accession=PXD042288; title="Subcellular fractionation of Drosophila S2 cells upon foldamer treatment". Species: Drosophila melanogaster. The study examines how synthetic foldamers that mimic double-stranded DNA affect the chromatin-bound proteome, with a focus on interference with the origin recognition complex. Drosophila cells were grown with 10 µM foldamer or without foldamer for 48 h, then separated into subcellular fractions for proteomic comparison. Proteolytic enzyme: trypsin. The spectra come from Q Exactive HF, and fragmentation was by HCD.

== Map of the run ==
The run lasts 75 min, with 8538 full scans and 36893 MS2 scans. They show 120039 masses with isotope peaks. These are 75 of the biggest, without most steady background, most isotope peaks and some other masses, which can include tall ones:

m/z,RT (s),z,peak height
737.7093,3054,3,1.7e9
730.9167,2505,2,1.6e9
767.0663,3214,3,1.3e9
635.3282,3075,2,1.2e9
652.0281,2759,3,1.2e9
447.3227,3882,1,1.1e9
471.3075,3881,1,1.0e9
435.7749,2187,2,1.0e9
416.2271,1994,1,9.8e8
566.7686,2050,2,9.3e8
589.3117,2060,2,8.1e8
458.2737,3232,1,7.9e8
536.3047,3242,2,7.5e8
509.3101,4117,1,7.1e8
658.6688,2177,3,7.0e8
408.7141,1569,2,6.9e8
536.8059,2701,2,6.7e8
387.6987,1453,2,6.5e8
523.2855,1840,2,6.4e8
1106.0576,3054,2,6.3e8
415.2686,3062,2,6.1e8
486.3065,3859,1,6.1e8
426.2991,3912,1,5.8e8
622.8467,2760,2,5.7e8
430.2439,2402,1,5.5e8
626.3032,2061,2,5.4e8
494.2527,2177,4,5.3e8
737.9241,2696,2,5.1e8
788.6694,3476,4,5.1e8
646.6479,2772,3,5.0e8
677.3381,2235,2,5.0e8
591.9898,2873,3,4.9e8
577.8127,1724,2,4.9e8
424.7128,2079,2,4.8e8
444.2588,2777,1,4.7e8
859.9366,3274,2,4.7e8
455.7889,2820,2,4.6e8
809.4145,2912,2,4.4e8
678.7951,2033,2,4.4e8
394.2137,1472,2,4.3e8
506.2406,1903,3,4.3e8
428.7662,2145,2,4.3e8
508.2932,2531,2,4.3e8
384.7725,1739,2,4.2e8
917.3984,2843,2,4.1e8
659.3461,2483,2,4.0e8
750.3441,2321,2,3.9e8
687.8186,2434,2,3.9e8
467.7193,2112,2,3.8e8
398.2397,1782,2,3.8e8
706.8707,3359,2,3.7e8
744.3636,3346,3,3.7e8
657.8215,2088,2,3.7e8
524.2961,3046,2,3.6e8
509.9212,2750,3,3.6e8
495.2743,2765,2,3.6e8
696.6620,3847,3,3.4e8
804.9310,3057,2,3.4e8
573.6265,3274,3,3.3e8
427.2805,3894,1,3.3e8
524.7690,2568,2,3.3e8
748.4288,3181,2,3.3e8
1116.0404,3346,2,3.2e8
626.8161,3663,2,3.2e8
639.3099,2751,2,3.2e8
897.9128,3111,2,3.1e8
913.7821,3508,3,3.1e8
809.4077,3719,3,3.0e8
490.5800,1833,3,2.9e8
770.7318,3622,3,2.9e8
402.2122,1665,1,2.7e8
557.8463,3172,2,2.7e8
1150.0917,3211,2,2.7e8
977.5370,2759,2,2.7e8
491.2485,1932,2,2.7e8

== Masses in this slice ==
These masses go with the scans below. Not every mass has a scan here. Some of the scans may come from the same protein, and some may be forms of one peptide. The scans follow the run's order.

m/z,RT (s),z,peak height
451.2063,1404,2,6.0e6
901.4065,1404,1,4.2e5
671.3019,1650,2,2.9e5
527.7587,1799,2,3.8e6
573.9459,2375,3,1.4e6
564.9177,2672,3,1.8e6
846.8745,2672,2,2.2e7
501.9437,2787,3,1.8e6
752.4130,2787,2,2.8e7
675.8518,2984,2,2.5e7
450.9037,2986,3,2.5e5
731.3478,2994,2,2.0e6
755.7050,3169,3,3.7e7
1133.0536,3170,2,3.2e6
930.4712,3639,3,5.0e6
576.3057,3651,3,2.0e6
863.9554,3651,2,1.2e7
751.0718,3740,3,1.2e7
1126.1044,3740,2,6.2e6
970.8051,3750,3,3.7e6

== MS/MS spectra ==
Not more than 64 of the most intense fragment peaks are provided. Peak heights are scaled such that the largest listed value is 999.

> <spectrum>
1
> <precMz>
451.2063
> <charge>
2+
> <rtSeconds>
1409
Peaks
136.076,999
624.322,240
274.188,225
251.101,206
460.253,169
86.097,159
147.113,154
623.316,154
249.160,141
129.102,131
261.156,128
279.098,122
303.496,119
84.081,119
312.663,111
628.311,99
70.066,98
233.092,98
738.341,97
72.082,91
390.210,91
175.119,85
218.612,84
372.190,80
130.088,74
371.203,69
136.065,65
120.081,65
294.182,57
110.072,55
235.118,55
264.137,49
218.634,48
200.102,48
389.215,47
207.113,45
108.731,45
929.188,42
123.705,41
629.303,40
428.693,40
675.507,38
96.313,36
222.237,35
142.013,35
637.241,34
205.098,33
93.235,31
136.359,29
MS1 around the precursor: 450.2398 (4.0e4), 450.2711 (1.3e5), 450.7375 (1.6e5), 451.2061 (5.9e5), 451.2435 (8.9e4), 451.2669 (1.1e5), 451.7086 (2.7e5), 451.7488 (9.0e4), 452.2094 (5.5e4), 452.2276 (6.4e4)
Fragment assignments: {"y1": 147.113, "y2": 261.156, "y3": 389.215, "y4": 460.253, "y5": 623.316, "y6": 738.341, "b2": 279.098, "y1-H2O": 129.102, "y1-NH3": 130.088, "y3-H2O": 371.203, "y3-NH3": 372.190, "a2": 251.101, "internal-AQ": 200.102, "imm. K-NH3": 84.081, "imm. Y": 136.076}
Peptide: YDYAQNK (0.99)
From: Regucalcin (regucalcin-RD, C6TP78)

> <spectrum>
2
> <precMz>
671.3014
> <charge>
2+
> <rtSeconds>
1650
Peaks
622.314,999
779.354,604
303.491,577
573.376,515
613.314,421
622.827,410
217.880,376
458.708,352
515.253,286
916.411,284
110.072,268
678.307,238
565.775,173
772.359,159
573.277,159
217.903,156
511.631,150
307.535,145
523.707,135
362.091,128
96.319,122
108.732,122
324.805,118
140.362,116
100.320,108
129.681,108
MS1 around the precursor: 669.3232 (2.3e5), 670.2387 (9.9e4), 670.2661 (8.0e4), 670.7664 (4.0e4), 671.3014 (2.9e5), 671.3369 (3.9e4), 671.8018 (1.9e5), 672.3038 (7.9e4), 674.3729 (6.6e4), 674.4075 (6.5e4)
Fragment assignments: none
Peptide: none found

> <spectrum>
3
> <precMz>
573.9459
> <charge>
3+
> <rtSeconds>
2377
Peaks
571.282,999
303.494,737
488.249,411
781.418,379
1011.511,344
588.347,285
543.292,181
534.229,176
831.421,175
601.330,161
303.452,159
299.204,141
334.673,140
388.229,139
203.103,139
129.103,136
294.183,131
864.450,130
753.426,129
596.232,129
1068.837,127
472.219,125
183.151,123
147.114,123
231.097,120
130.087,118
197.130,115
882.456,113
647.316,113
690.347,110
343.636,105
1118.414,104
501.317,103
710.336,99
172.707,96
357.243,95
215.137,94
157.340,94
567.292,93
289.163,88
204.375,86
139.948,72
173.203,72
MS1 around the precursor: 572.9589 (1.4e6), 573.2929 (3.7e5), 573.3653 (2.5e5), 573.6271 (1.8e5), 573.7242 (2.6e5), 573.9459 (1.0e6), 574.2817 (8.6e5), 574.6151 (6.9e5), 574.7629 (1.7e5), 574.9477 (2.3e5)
Fragment assignments: none
Peptide: unidentified

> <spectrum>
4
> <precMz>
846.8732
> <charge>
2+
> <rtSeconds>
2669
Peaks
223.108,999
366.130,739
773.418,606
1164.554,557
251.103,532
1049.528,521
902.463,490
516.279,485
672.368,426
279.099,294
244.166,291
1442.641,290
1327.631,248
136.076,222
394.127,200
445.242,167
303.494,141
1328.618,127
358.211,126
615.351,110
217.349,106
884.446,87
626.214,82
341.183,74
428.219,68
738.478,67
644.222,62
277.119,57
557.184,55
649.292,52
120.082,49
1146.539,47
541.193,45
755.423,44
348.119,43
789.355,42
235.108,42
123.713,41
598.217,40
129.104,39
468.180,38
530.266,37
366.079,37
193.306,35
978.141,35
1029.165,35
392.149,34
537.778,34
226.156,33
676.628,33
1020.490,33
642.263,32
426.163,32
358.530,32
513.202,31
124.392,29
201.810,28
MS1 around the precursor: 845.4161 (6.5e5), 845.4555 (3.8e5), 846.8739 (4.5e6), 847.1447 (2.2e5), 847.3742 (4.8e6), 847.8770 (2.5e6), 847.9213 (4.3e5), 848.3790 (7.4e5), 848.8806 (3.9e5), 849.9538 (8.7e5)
Fragment assignments: {"y2": 244.166, "y3": 358.211, "y4": 445.242, "y5": 516.279, "y6": 615.351, "y7": 672.368, "y8": 773.418, "y9": 902.463, "y10": 1049.528, "y11": 1164.554, "y12": 1327.631, "y13": 1442.641, "b2": 251.103, "b3": 366.130, "b5": 644.222, "y1-H2O": 129.104, "y2-H2O": 226.156, "y3-NH3": 341.183, "y4-NH3": 428.219, "y9-H2O": 884.446, "y11-H2O": 1146.539, "b3-H2O": 348.119, "b5-H2O": 626.214, "a2": 223.108, "internal-FE": 277.119, "internal-YD": 279.099, "internal-DFE": 392.149, "internal-DYD": 394.127, "internal-DYDF": 541.193, "imm. F": 120.082, "imm. Y": 136.076}
Peptide: SYDYDFETGVASNPK (0.99)
From: Regucalcin (regucalcin-RD, C6TP78)

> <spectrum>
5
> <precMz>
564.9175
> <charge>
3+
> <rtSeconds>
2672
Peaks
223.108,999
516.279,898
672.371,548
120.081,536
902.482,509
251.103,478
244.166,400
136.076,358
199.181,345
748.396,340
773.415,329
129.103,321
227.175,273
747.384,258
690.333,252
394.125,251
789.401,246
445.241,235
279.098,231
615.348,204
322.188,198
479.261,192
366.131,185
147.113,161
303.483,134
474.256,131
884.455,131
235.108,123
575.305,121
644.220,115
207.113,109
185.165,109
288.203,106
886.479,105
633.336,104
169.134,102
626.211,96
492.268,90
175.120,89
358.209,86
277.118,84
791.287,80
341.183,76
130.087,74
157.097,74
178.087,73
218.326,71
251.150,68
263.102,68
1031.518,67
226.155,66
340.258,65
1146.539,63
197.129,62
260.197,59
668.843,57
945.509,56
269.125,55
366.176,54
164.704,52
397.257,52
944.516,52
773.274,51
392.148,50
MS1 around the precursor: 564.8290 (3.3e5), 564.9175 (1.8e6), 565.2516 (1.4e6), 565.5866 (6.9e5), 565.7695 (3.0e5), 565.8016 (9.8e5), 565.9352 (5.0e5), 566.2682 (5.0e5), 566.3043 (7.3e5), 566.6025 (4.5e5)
The same neutral mass as scan 4, in a different charge state and at about the same time. The peaks in common include that scan's b5, y2, y3, y4, y5, y6, y7 and y8.
Fragment assignments: {"y1": 147.113, "y2": 244.166, "y3": 358.209, "y4": 445.241, "y5": 516.279, "y6": 615.348, "y7": 672.371, "y8": 773.415, "b2": 251.103, "b3": 366.131, "b5": 644.220, "b6": 791.287, "y1-H2O": 129.103, "y1-NH3": 130.087, "y2-H2O": 226.155, "y3-NH3": 341.183, "y9-H2O": 884.455, "y10-H2O": 1031.518, "y11-H2O": 1146.539, "b5-H2O": 626.211, "b6-H2O": 773.274, "a2": 223.108, "internal-GV": 157.097, "internal-DF-CO": 235.108, "internal-DF": 263.102, "internal-FE": 277.118, "internal-YD": 279.098, "internal-DFE": 392.148, "internal-DYD": 394.125, "imm. F": 120.081, "imm. Y": 136.076}
Peptide: SYDYDFETGVASNPK (0.99)
From: Regucalcin (regucalcin-RD, C6TP78)

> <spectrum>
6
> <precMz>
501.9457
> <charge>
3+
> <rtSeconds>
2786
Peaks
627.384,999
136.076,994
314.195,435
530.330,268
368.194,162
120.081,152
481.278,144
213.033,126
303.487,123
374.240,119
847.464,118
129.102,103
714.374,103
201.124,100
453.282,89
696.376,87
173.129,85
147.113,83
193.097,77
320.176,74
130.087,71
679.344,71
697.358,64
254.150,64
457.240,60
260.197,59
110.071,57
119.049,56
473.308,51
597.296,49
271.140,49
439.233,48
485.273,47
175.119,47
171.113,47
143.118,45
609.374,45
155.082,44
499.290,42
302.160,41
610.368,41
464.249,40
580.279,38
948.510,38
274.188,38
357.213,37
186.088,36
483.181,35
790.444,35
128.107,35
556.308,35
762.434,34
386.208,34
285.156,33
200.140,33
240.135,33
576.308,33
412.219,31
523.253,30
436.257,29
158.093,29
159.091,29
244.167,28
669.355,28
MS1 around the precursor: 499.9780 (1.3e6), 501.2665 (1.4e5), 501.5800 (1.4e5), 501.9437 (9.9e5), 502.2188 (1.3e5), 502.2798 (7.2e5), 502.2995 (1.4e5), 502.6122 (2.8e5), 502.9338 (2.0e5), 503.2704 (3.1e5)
Fragment assignments: {"y1": 147.113, "y2": 260.197, "y3": 374.240, "y4": 473.308, "y5": 530.330, "y6": 627.384, "y6(2+)": 314.195, "y7": 790.444, "y8": 847.464, "y9": 948.510, "b2": 201.124, "b5": 485.273, "b6": 556.308, "b8": 714.374, "y1-H2O": 129.102, "y1-NH3": 130.087, "y3-NH3": 357.213, "b3-H2O": 240.135, "b8-H2O": 696.376, "b8-NH3": 697.358, "a2": 173.129, "internal-GL-CO": 143.118, "internal-PG": 155.082, "internal-NA-CO": 158.093, "internal-GL": 171.113, "internal-NA": 186.088, "internal-PGV": 254.150, "internal-GVN": 271.140, "internal-GLN": 285.156, "internal-PGVN": 368.194, "internal-PGVNL": 481.278, "imm. Y": 136.076}
Peptide: VTGLNATGYPGVNLK (0.99)
From: Regucalcin (regucalcin-RD, C6TP78)

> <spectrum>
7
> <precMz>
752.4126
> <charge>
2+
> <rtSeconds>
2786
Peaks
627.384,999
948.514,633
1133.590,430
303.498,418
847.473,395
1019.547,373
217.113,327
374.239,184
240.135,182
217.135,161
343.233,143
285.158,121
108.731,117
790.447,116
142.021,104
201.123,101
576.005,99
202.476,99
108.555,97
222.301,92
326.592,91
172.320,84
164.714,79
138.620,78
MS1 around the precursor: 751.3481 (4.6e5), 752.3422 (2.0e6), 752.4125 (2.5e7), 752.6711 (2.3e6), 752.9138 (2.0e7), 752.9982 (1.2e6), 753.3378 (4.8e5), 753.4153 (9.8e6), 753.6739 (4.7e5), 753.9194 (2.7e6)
Same neutral mass as scan 6, at another charge and at about the same time. Shared peaks include that scan's b2, y3, y6, y7, y8 and y9.
Fragment assignments: {"y3": 374.239, "y6": 627.384, "y7": 790.447, "y8": 847.473, "y9": 948.514, "y10": 1019.547, "y11": 1133.590, "b2": 201.123, "b3-H2O": 240.135, "internal-GLN": 285.158}
Peptide: VTGLNATGYPGVNLK (0.99)
From: Regucalcin (regucalcin-RD, C6TP78)

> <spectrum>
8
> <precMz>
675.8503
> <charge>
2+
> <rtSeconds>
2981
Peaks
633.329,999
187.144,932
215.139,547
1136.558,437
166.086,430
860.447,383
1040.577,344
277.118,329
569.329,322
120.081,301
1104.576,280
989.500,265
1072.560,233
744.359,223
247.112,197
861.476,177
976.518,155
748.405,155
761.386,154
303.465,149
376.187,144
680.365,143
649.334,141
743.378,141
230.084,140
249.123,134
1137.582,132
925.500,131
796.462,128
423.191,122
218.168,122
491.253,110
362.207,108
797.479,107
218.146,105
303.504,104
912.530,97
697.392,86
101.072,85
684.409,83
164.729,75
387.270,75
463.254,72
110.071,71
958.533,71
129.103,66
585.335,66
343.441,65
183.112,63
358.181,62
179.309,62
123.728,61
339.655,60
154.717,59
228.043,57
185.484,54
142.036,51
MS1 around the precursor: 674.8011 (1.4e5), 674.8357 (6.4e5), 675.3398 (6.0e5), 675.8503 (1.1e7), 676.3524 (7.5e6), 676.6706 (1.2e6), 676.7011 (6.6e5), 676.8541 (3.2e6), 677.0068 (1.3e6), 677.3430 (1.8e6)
Fragment assignments: {"y3": 423.191, "y5": 633.329, "y6": 761.386, "y7": 860.447, "y8": 989.500, "y9": 1136.558, "b2": 215.139, "b3": 362.207, "b4": 491.253, "y1-H2O": 129.103, "y5-CH4SO": 569.329, "y6-CH4SO": 697.392, "y6-H2O": 743.378, "y6-NH3": 744.359, "y7-CH4SO": 796.462, "y8-CH4SO": 925.500, "y9-CH4SO": 1072.560, "a2": 187.144, "a4": 463.254, "internal-FE-CO": 249.123, "internal-FE": 277.118, "internal-PLM(ox)": 358.181, "internal-FEV": 376.187, "imm. Q": 101.072, "imm. F": 120.081}
Peptide: TLFEVQPLM(ox)EK (0.99)
From: Regucalcin (regucalcin-RD, C6TP78)
Likely also present: VM(ox)QDLVM(ox)DVLR (2+, m/z 675.84): b2 247.112, y3 387.270, y5 649.334, y6 748.405, y8 976.518, y9 1104.576

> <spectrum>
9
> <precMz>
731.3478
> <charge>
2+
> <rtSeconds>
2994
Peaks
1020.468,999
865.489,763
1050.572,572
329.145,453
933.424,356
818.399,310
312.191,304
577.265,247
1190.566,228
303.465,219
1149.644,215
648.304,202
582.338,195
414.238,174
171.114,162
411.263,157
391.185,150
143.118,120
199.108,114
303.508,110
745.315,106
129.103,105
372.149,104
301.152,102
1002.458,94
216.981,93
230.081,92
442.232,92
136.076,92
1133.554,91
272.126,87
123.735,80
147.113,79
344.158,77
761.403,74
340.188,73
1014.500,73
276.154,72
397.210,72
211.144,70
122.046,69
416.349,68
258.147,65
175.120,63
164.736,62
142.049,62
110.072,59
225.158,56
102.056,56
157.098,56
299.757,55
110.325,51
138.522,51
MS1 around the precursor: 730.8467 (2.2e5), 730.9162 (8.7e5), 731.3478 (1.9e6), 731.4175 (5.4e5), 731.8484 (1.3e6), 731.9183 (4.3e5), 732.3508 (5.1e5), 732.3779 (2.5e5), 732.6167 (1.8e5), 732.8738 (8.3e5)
Fragment assignments: {"y1": 147.113, "y2": 276.154, "y3": 391.185, "y4": 577.265, "y5": 648.304, "y7": 818.399, "y8": 933.424, "y9": 1020.468, "y10": 1133.554, "y11": 1190.566, "b3": 272.126, "b4": 329.145, "b5": 442.232, "y1-H2O": 129.103, "y2-H2O": 258.147, "y9-H2O": 1002.458, "a4": 301.152, "a5": 414.238, "internal-GI-CO": 143.118, "internal-VG": 157.098, "internal-GI": 171.114, "imm. E": 102.056}
Peptide: GDVGISN(deam)GLAWDEK (0.99)
From: Regucalcin (regucalcin-RD, C6TP78)

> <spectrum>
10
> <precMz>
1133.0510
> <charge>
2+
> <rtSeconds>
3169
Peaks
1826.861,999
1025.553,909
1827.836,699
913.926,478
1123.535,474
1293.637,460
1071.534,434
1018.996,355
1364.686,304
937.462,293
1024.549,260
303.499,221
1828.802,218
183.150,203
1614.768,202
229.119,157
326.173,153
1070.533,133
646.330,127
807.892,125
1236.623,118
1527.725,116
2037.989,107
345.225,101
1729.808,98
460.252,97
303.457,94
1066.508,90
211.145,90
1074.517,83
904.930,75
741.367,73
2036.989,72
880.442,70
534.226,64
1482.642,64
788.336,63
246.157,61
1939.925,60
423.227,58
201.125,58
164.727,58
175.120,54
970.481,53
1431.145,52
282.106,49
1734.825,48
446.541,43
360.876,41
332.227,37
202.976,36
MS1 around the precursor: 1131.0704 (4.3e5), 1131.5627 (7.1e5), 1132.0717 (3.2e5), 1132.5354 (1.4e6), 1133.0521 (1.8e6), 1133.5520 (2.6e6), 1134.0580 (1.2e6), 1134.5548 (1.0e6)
Fragment assignments: {"y1": 175.120, "y2": 246.157, "y3": 345.225, "y4": 460.252, "y5": 646.330, "y7": 880.442, "y8": 937.462, "y9": 1066.508, "y10": 1123.535, "y11": 1236.623, "y12": 1293.637, "y13": 1364.686, "y14": 1527.725, "y15": 1614.768, "y15(2+)": 807.892, "y16": 1729.808, "y17": 1826.861, "y17(2+)": 913.926, "y18": 1939.925, "y18(2+)": 970.481, "y19": 2036.989, "y19(2+)": 1018.996, "b2": 229.119, "b3": 326.173, "y17-H2O(2+)": 904.930, "y20-H2O(2+)": 1074.517, "a2": 201.125, "internal-PL-CO": 183.150, "internal-PL": 211.145, "internal-PLPD": 423.227, "y19 13C": 2037.989}
Peptide: VEPLPDSYAGLGEGPHWDVAR (0.99)
From: Regucalcin (regucalcin-RD, C6TP78)

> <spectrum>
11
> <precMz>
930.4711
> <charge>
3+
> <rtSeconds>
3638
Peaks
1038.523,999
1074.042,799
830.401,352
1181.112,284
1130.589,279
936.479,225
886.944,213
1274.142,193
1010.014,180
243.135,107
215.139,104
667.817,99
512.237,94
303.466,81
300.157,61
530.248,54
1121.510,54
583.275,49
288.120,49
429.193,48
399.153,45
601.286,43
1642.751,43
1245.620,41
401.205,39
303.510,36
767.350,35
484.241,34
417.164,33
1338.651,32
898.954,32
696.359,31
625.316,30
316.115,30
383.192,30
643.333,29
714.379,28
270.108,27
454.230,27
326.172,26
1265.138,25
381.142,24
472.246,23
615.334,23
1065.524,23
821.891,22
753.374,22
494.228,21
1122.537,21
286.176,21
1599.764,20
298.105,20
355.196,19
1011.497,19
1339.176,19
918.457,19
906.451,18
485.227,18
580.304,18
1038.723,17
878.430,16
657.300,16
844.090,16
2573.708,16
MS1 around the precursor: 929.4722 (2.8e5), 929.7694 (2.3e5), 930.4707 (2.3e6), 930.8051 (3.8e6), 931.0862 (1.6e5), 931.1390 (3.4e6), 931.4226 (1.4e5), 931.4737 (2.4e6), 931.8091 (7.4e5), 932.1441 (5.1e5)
Fragment assignments: {"y7": 767.350, "y10": 1121.510, "y12(2+)": 667.817, "y15(2+)": 830.401, "y16(2+)": 886.944, "y17(2+)": 936.479, "y18(2+)": 1010.014, "y19(2+)": 1038.523, "y20(2+)": 1074.042, "y22(2+)": 1181.112, "y23(2+)": 1245.620, "y24(2+)": 1274.142, "y25(2+)": 1338.651, "b2": 243.135, "b3": 300.157, "b4": 429.193, "b5": 530.248, "b6": 643.333, "b7": 714.379, "b9": 918.457, "y15-NH3": 1642.751, "y15-NH3(2+)": 821.891, "y16-NH3(2+)": 878.430, "y20-NH3(2+)": 1065.524, "y24-H2O(2+)": 1265.138, "b5-H2O": 512.237, "b6-H2O": 625.316, "b7-H2O": 696.359, "b8-H2O": 753.374, "a2": 215.139, "a4": 401.205, "a6": 615.334, "internal-GET-H2O": 270.108, "internal-TLA": 286.176, "internal-GET": 288.120, "internal-EGE-H2O": 298.105, "internal-EGE": 316.115, "internal-PVE": 326.172, "internal-PVEG": 383.192, "internal-EGET": 417.164}
Peptide: IEGETLAGFVLPVEGRPQEFAVGC[+58.0055]GR (0.90)
From: Regucalcin (regucalcin-RD, C6TP78)

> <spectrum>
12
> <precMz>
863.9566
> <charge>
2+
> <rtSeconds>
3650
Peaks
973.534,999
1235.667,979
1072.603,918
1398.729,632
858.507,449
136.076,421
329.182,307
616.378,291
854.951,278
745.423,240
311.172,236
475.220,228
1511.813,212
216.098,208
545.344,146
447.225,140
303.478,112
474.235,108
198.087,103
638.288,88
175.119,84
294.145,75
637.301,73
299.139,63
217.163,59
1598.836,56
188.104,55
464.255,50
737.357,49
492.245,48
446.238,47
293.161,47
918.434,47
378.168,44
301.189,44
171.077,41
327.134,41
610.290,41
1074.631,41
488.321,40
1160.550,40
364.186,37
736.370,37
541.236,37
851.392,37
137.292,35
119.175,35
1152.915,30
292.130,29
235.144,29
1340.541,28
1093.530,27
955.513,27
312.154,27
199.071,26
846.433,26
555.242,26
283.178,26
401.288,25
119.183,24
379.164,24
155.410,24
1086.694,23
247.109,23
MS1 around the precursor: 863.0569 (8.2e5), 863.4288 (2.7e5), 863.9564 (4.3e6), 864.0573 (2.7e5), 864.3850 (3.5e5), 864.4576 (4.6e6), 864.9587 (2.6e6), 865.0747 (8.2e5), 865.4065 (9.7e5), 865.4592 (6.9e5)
Fragment assignments: {"y1": 175.119, "y3": 401.288, "y4": 488.321, "y5": 545.344, "y6": 616.378, "y7": 745.423, "y8": 858.507, "y9": 973.534, "y10": 1072.603, "y11": 1235.667, "y12": 1398.729, "y13": 1511.813, "y14": 1598.836, "b2": 216.098, "b3": 329.182, "b4": 492.245, "b2-H2O": 198.087, "b2-NH3": 199.071, "b3-H2O": 311.172, "b3-NH3": 312.154, "b4-H2O": 474.235, "b4-NH3": 475.220, "b5-H2O": 637.301, "b5-NH3": 638.288, "b6-H2O": 736.370, "b6-NH3": 737.357, "b7-H2O": 851.392, "b9-H2O": 1093.530, "a2": 188.104, "a3": 301.189, "a4": 464.255, "p-H2O(2+)": 854.951, "internal-YY-CO": 299.139, "internal-YY": 327.134, "internal-SLY": 364.186, "internal-YVD": 378.168, "imm. Y": 136.076}
Peptide: QSLYYVDLEAGSLLR (0.99)
From: Regucalcin (regucalcin-RD, C6TP78)

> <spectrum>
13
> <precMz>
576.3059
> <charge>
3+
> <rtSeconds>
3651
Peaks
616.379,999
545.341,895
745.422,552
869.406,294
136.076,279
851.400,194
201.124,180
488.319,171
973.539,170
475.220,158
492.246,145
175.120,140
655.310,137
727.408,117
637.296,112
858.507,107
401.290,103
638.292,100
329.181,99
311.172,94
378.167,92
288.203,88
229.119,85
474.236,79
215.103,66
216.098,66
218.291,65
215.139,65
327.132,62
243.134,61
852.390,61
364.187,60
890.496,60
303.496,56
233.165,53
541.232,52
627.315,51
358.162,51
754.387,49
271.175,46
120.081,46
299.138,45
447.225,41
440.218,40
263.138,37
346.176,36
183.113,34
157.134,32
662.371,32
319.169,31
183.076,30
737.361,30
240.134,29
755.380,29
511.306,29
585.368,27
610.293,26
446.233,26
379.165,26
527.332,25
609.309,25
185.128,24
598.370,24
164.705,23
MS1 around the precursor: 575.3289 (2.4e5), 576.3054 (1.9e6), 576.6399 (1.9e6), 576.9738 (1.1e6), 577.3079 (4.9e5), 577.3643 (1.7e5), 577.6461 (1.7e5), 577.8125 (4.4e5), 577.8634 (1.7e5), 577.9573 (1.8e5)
The same neutral mass as scan 12, at another charge and at about the same time. The peaks in common include scan 12's y1, y3, y4, y5, y6, y7, y8 and y9.
Fragment assignments: {"y1": 175.120, "y2": 288.203, "y3": 401.290, "y4": 488.319, "y5": 545.341, "y6": 616.379, "y7": 745.422, "y8": 858.507, "y9": 973.539, "b2": 216.098, "b3": 329.181, "b4": 492.246, "b5": 655.310, "b7": 869.406, "y2-NH3": 271.175, "y5-H2O": 527.332, "y6-H2O": 598.370, "y7-H2O": 727.408, "b3-H2O": 311.172, "b4-H2O": 474.236, "b4-NH3": 475.220, "b5-H2O": 637.296, "b7-H2O": 851.400, "a5": 627.315, "internal-SL-H2O": 183.113, "internal-SL": 201.124, "internal-VD": 215.103, "internal-LE-CO": 215.139, "internal-DL": 229.119, "internal-LE": 243.134, "internal-YV": 263.138, "internal-YY-CO": 299.138, "internal-YY": 327.132, "internal-SLY-H2O": 346.176, "internal-DLE": 358.162, "internal-SLY": 364.187, "internal-YVD": 378.167, "internal-LYY": 440.218, "internal-YYVD": 541.232, "imm. Y": 136.076}
Peptide: QSLYYVDLEAGSLLR (0.99)
From: Regucalcin (regucalcin-RD, C6TP78)

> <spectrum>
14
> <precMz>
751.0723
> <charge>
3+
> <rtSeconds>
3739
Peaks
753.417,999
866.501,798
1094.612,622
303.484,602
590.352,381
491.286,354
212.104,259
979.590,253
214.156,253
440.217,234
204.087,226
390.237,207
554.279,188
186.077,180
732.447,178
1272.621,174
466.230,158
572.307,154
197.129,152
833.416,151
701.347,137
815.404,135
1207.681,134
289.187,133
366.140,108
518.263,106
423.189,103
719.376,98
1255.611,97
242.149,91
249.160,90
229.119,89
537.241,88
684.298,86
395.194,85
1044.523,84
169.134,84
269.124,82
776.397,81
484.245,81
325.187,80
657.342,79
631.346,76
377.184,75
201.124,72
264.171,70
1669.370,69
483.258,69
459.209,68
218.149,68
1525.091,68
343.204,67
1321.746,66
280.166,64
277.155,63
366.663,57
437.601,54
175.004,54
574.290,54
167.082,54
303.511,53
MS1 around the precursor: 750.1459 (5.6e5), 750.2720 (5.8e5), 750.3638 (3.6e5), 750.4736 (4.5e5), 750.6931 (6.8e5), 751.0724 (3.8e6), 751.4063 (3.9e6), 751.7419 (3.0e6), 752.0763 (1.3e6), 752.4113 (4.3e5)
Fragment assignments: {"y2": 218.149, "y3": 289.187, "y4": 390.237, "y5": 491.286, "y6": 590.352, "y7": 753.417, "y8": 866.501, "y9": 979.590, "y10": 1094.612, "y11": 1207.681, "y12": 1321.746, "b2": 242.149, "b6": 572.307, "b7": 719.376, "b8": 776.397, "b9": 833.416, "b11": 1044.523, "b13": 1272.621, "y2-NH3": 201.124, "b3-H2O": 325.187, "b5-H2O": 483.258, "b5-NH3": 484.245, "b9-H2O": 815.404, "b13-NH3": 1255.611, "a2": 214.156, "internal-PN": 212.104, "internal-LD": 229.119, "internal-LY-CO": 249.160, "internal-GPN": 269.124, "internal-LY": 277.155, "internal-SAAF": 377.184, "internal-PNLD": 440.217}
Peptide: QITSAAFGGPNLDILYVTTAAK (0.99)
From: Regucalcin (regucalcin-RD, C6TP78)

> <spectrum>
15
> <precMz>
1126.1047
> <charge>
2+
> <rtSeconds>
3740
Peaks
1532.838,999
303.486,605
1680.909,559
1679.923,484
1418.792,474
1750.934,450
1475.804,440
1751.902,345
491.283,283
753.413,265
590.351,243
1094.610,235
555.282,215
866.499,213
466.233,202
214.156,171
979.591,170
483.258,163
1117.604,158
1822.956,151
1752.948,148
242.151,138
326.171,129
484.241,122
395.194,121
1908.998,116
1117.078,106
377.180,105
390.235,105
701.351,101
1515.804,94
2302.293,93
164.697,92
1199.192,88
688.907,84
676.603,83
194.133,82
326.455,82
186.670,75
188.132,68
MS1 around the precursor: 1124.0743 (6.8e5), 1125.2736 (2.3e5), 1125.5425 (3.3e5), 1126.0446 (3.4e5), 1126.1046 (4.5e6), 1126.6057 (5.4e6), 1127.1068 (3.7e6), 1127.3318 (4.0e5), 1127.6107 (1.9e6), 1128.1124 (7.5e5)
Same neutral mass as scan 14, at another charge and at about the same time. Recurring here: scan 14's b2, y4, y5, y6, y7, y8, y9 and y10.
Fragment assignments: {"y4": 390.235, "y5": 491.283, "y6": 590.351, "y7": 753.413, "y8": 866.499, "y9": 979.591, "y10": 1094.610, "y13": 1418.792, "y14": 1475.804, "y15": 1532.838, "y16": 1679.923, "y17": 1750.934, "y19": 1908.998, "b2": 242.151, "y15-NH3": 1515.804, "b3-NH3": 326.171, "b5-H2O": 483.258, "b5-NH3": 484.241, "b6-NH3": 555.282, "b7-H2O": 701.351, "a2": 214.156, "p-NH3(2+)": 1117.604, "internal-SAAF": 377.180}
Peptide: QITSAAFGGPNLDILYVTTAAK (0.99)
From: Regucalcin (regucalcin-RD, C6TP78)

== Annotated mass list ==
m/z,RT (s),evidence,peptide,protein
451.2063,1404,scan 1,YDYAQNK,regucalcin-RD
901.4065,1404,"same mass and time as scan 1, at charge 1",YDYAQNK,regucalcin-RD
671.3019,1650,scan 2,not assigned,-
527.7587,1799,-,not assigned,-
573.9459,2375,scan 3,not assigned,-
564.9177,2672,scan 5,SYDYDFETGVASNPK,regucalcin-RD
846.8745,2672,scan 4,SYDYDFETGVASNPK,regucalcin-RD
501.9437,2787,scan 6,VTGLNATGYPGVNLK,regucalcin-RD
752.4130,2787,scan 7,VTGLNATGYPGVNLK,regucalcin-RD
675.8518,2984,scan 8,TLFEVQPLM(ox)EK,regucalcin-RD
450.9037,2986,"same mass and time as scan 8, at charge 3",TLFEVQPLM(ox)EK,regucalcin-RD
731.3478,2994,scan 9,GDVGISN(deam)GLAWDEK,regucalcin-RD
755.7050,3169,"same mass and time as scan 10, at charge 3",VEPLPDSYAGLGEGPHWDVAR,regucalcin-RD
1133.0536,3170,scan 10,VEPLPDSYAGLGEGPHWDVAR,regucalcin-RD
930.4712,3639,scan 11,IEGETLAGFVLPVEGRPQEFAVGC[+58.0055]GR,regucalcin-RD
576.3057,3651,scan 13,QSLYYVDLEAGSLLR,regucalcin-RD
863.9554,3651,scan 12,QSLYYVDLEAGSLLR,regucalcin-RD
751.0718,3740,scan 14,QITSAAFGGPNLDILYVTTAAK,regucalcin-RD
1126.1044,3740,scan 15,QITSAAFGGPNLDILYVTTAAK,regucalcin-RD
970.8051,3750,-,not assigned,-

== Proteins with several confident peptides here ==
- Scans 1, 4, 5, 6, 7, 8, 9, 10, 11, 12, 13, 14 and 15: 9 peptides of Regucalcin (regucalcin-RD, C6TP78). These scans cover residues 26-68, 74-99, 118-128, 175-188, 204-218, 275-296 and 309-323 of its 324 residues.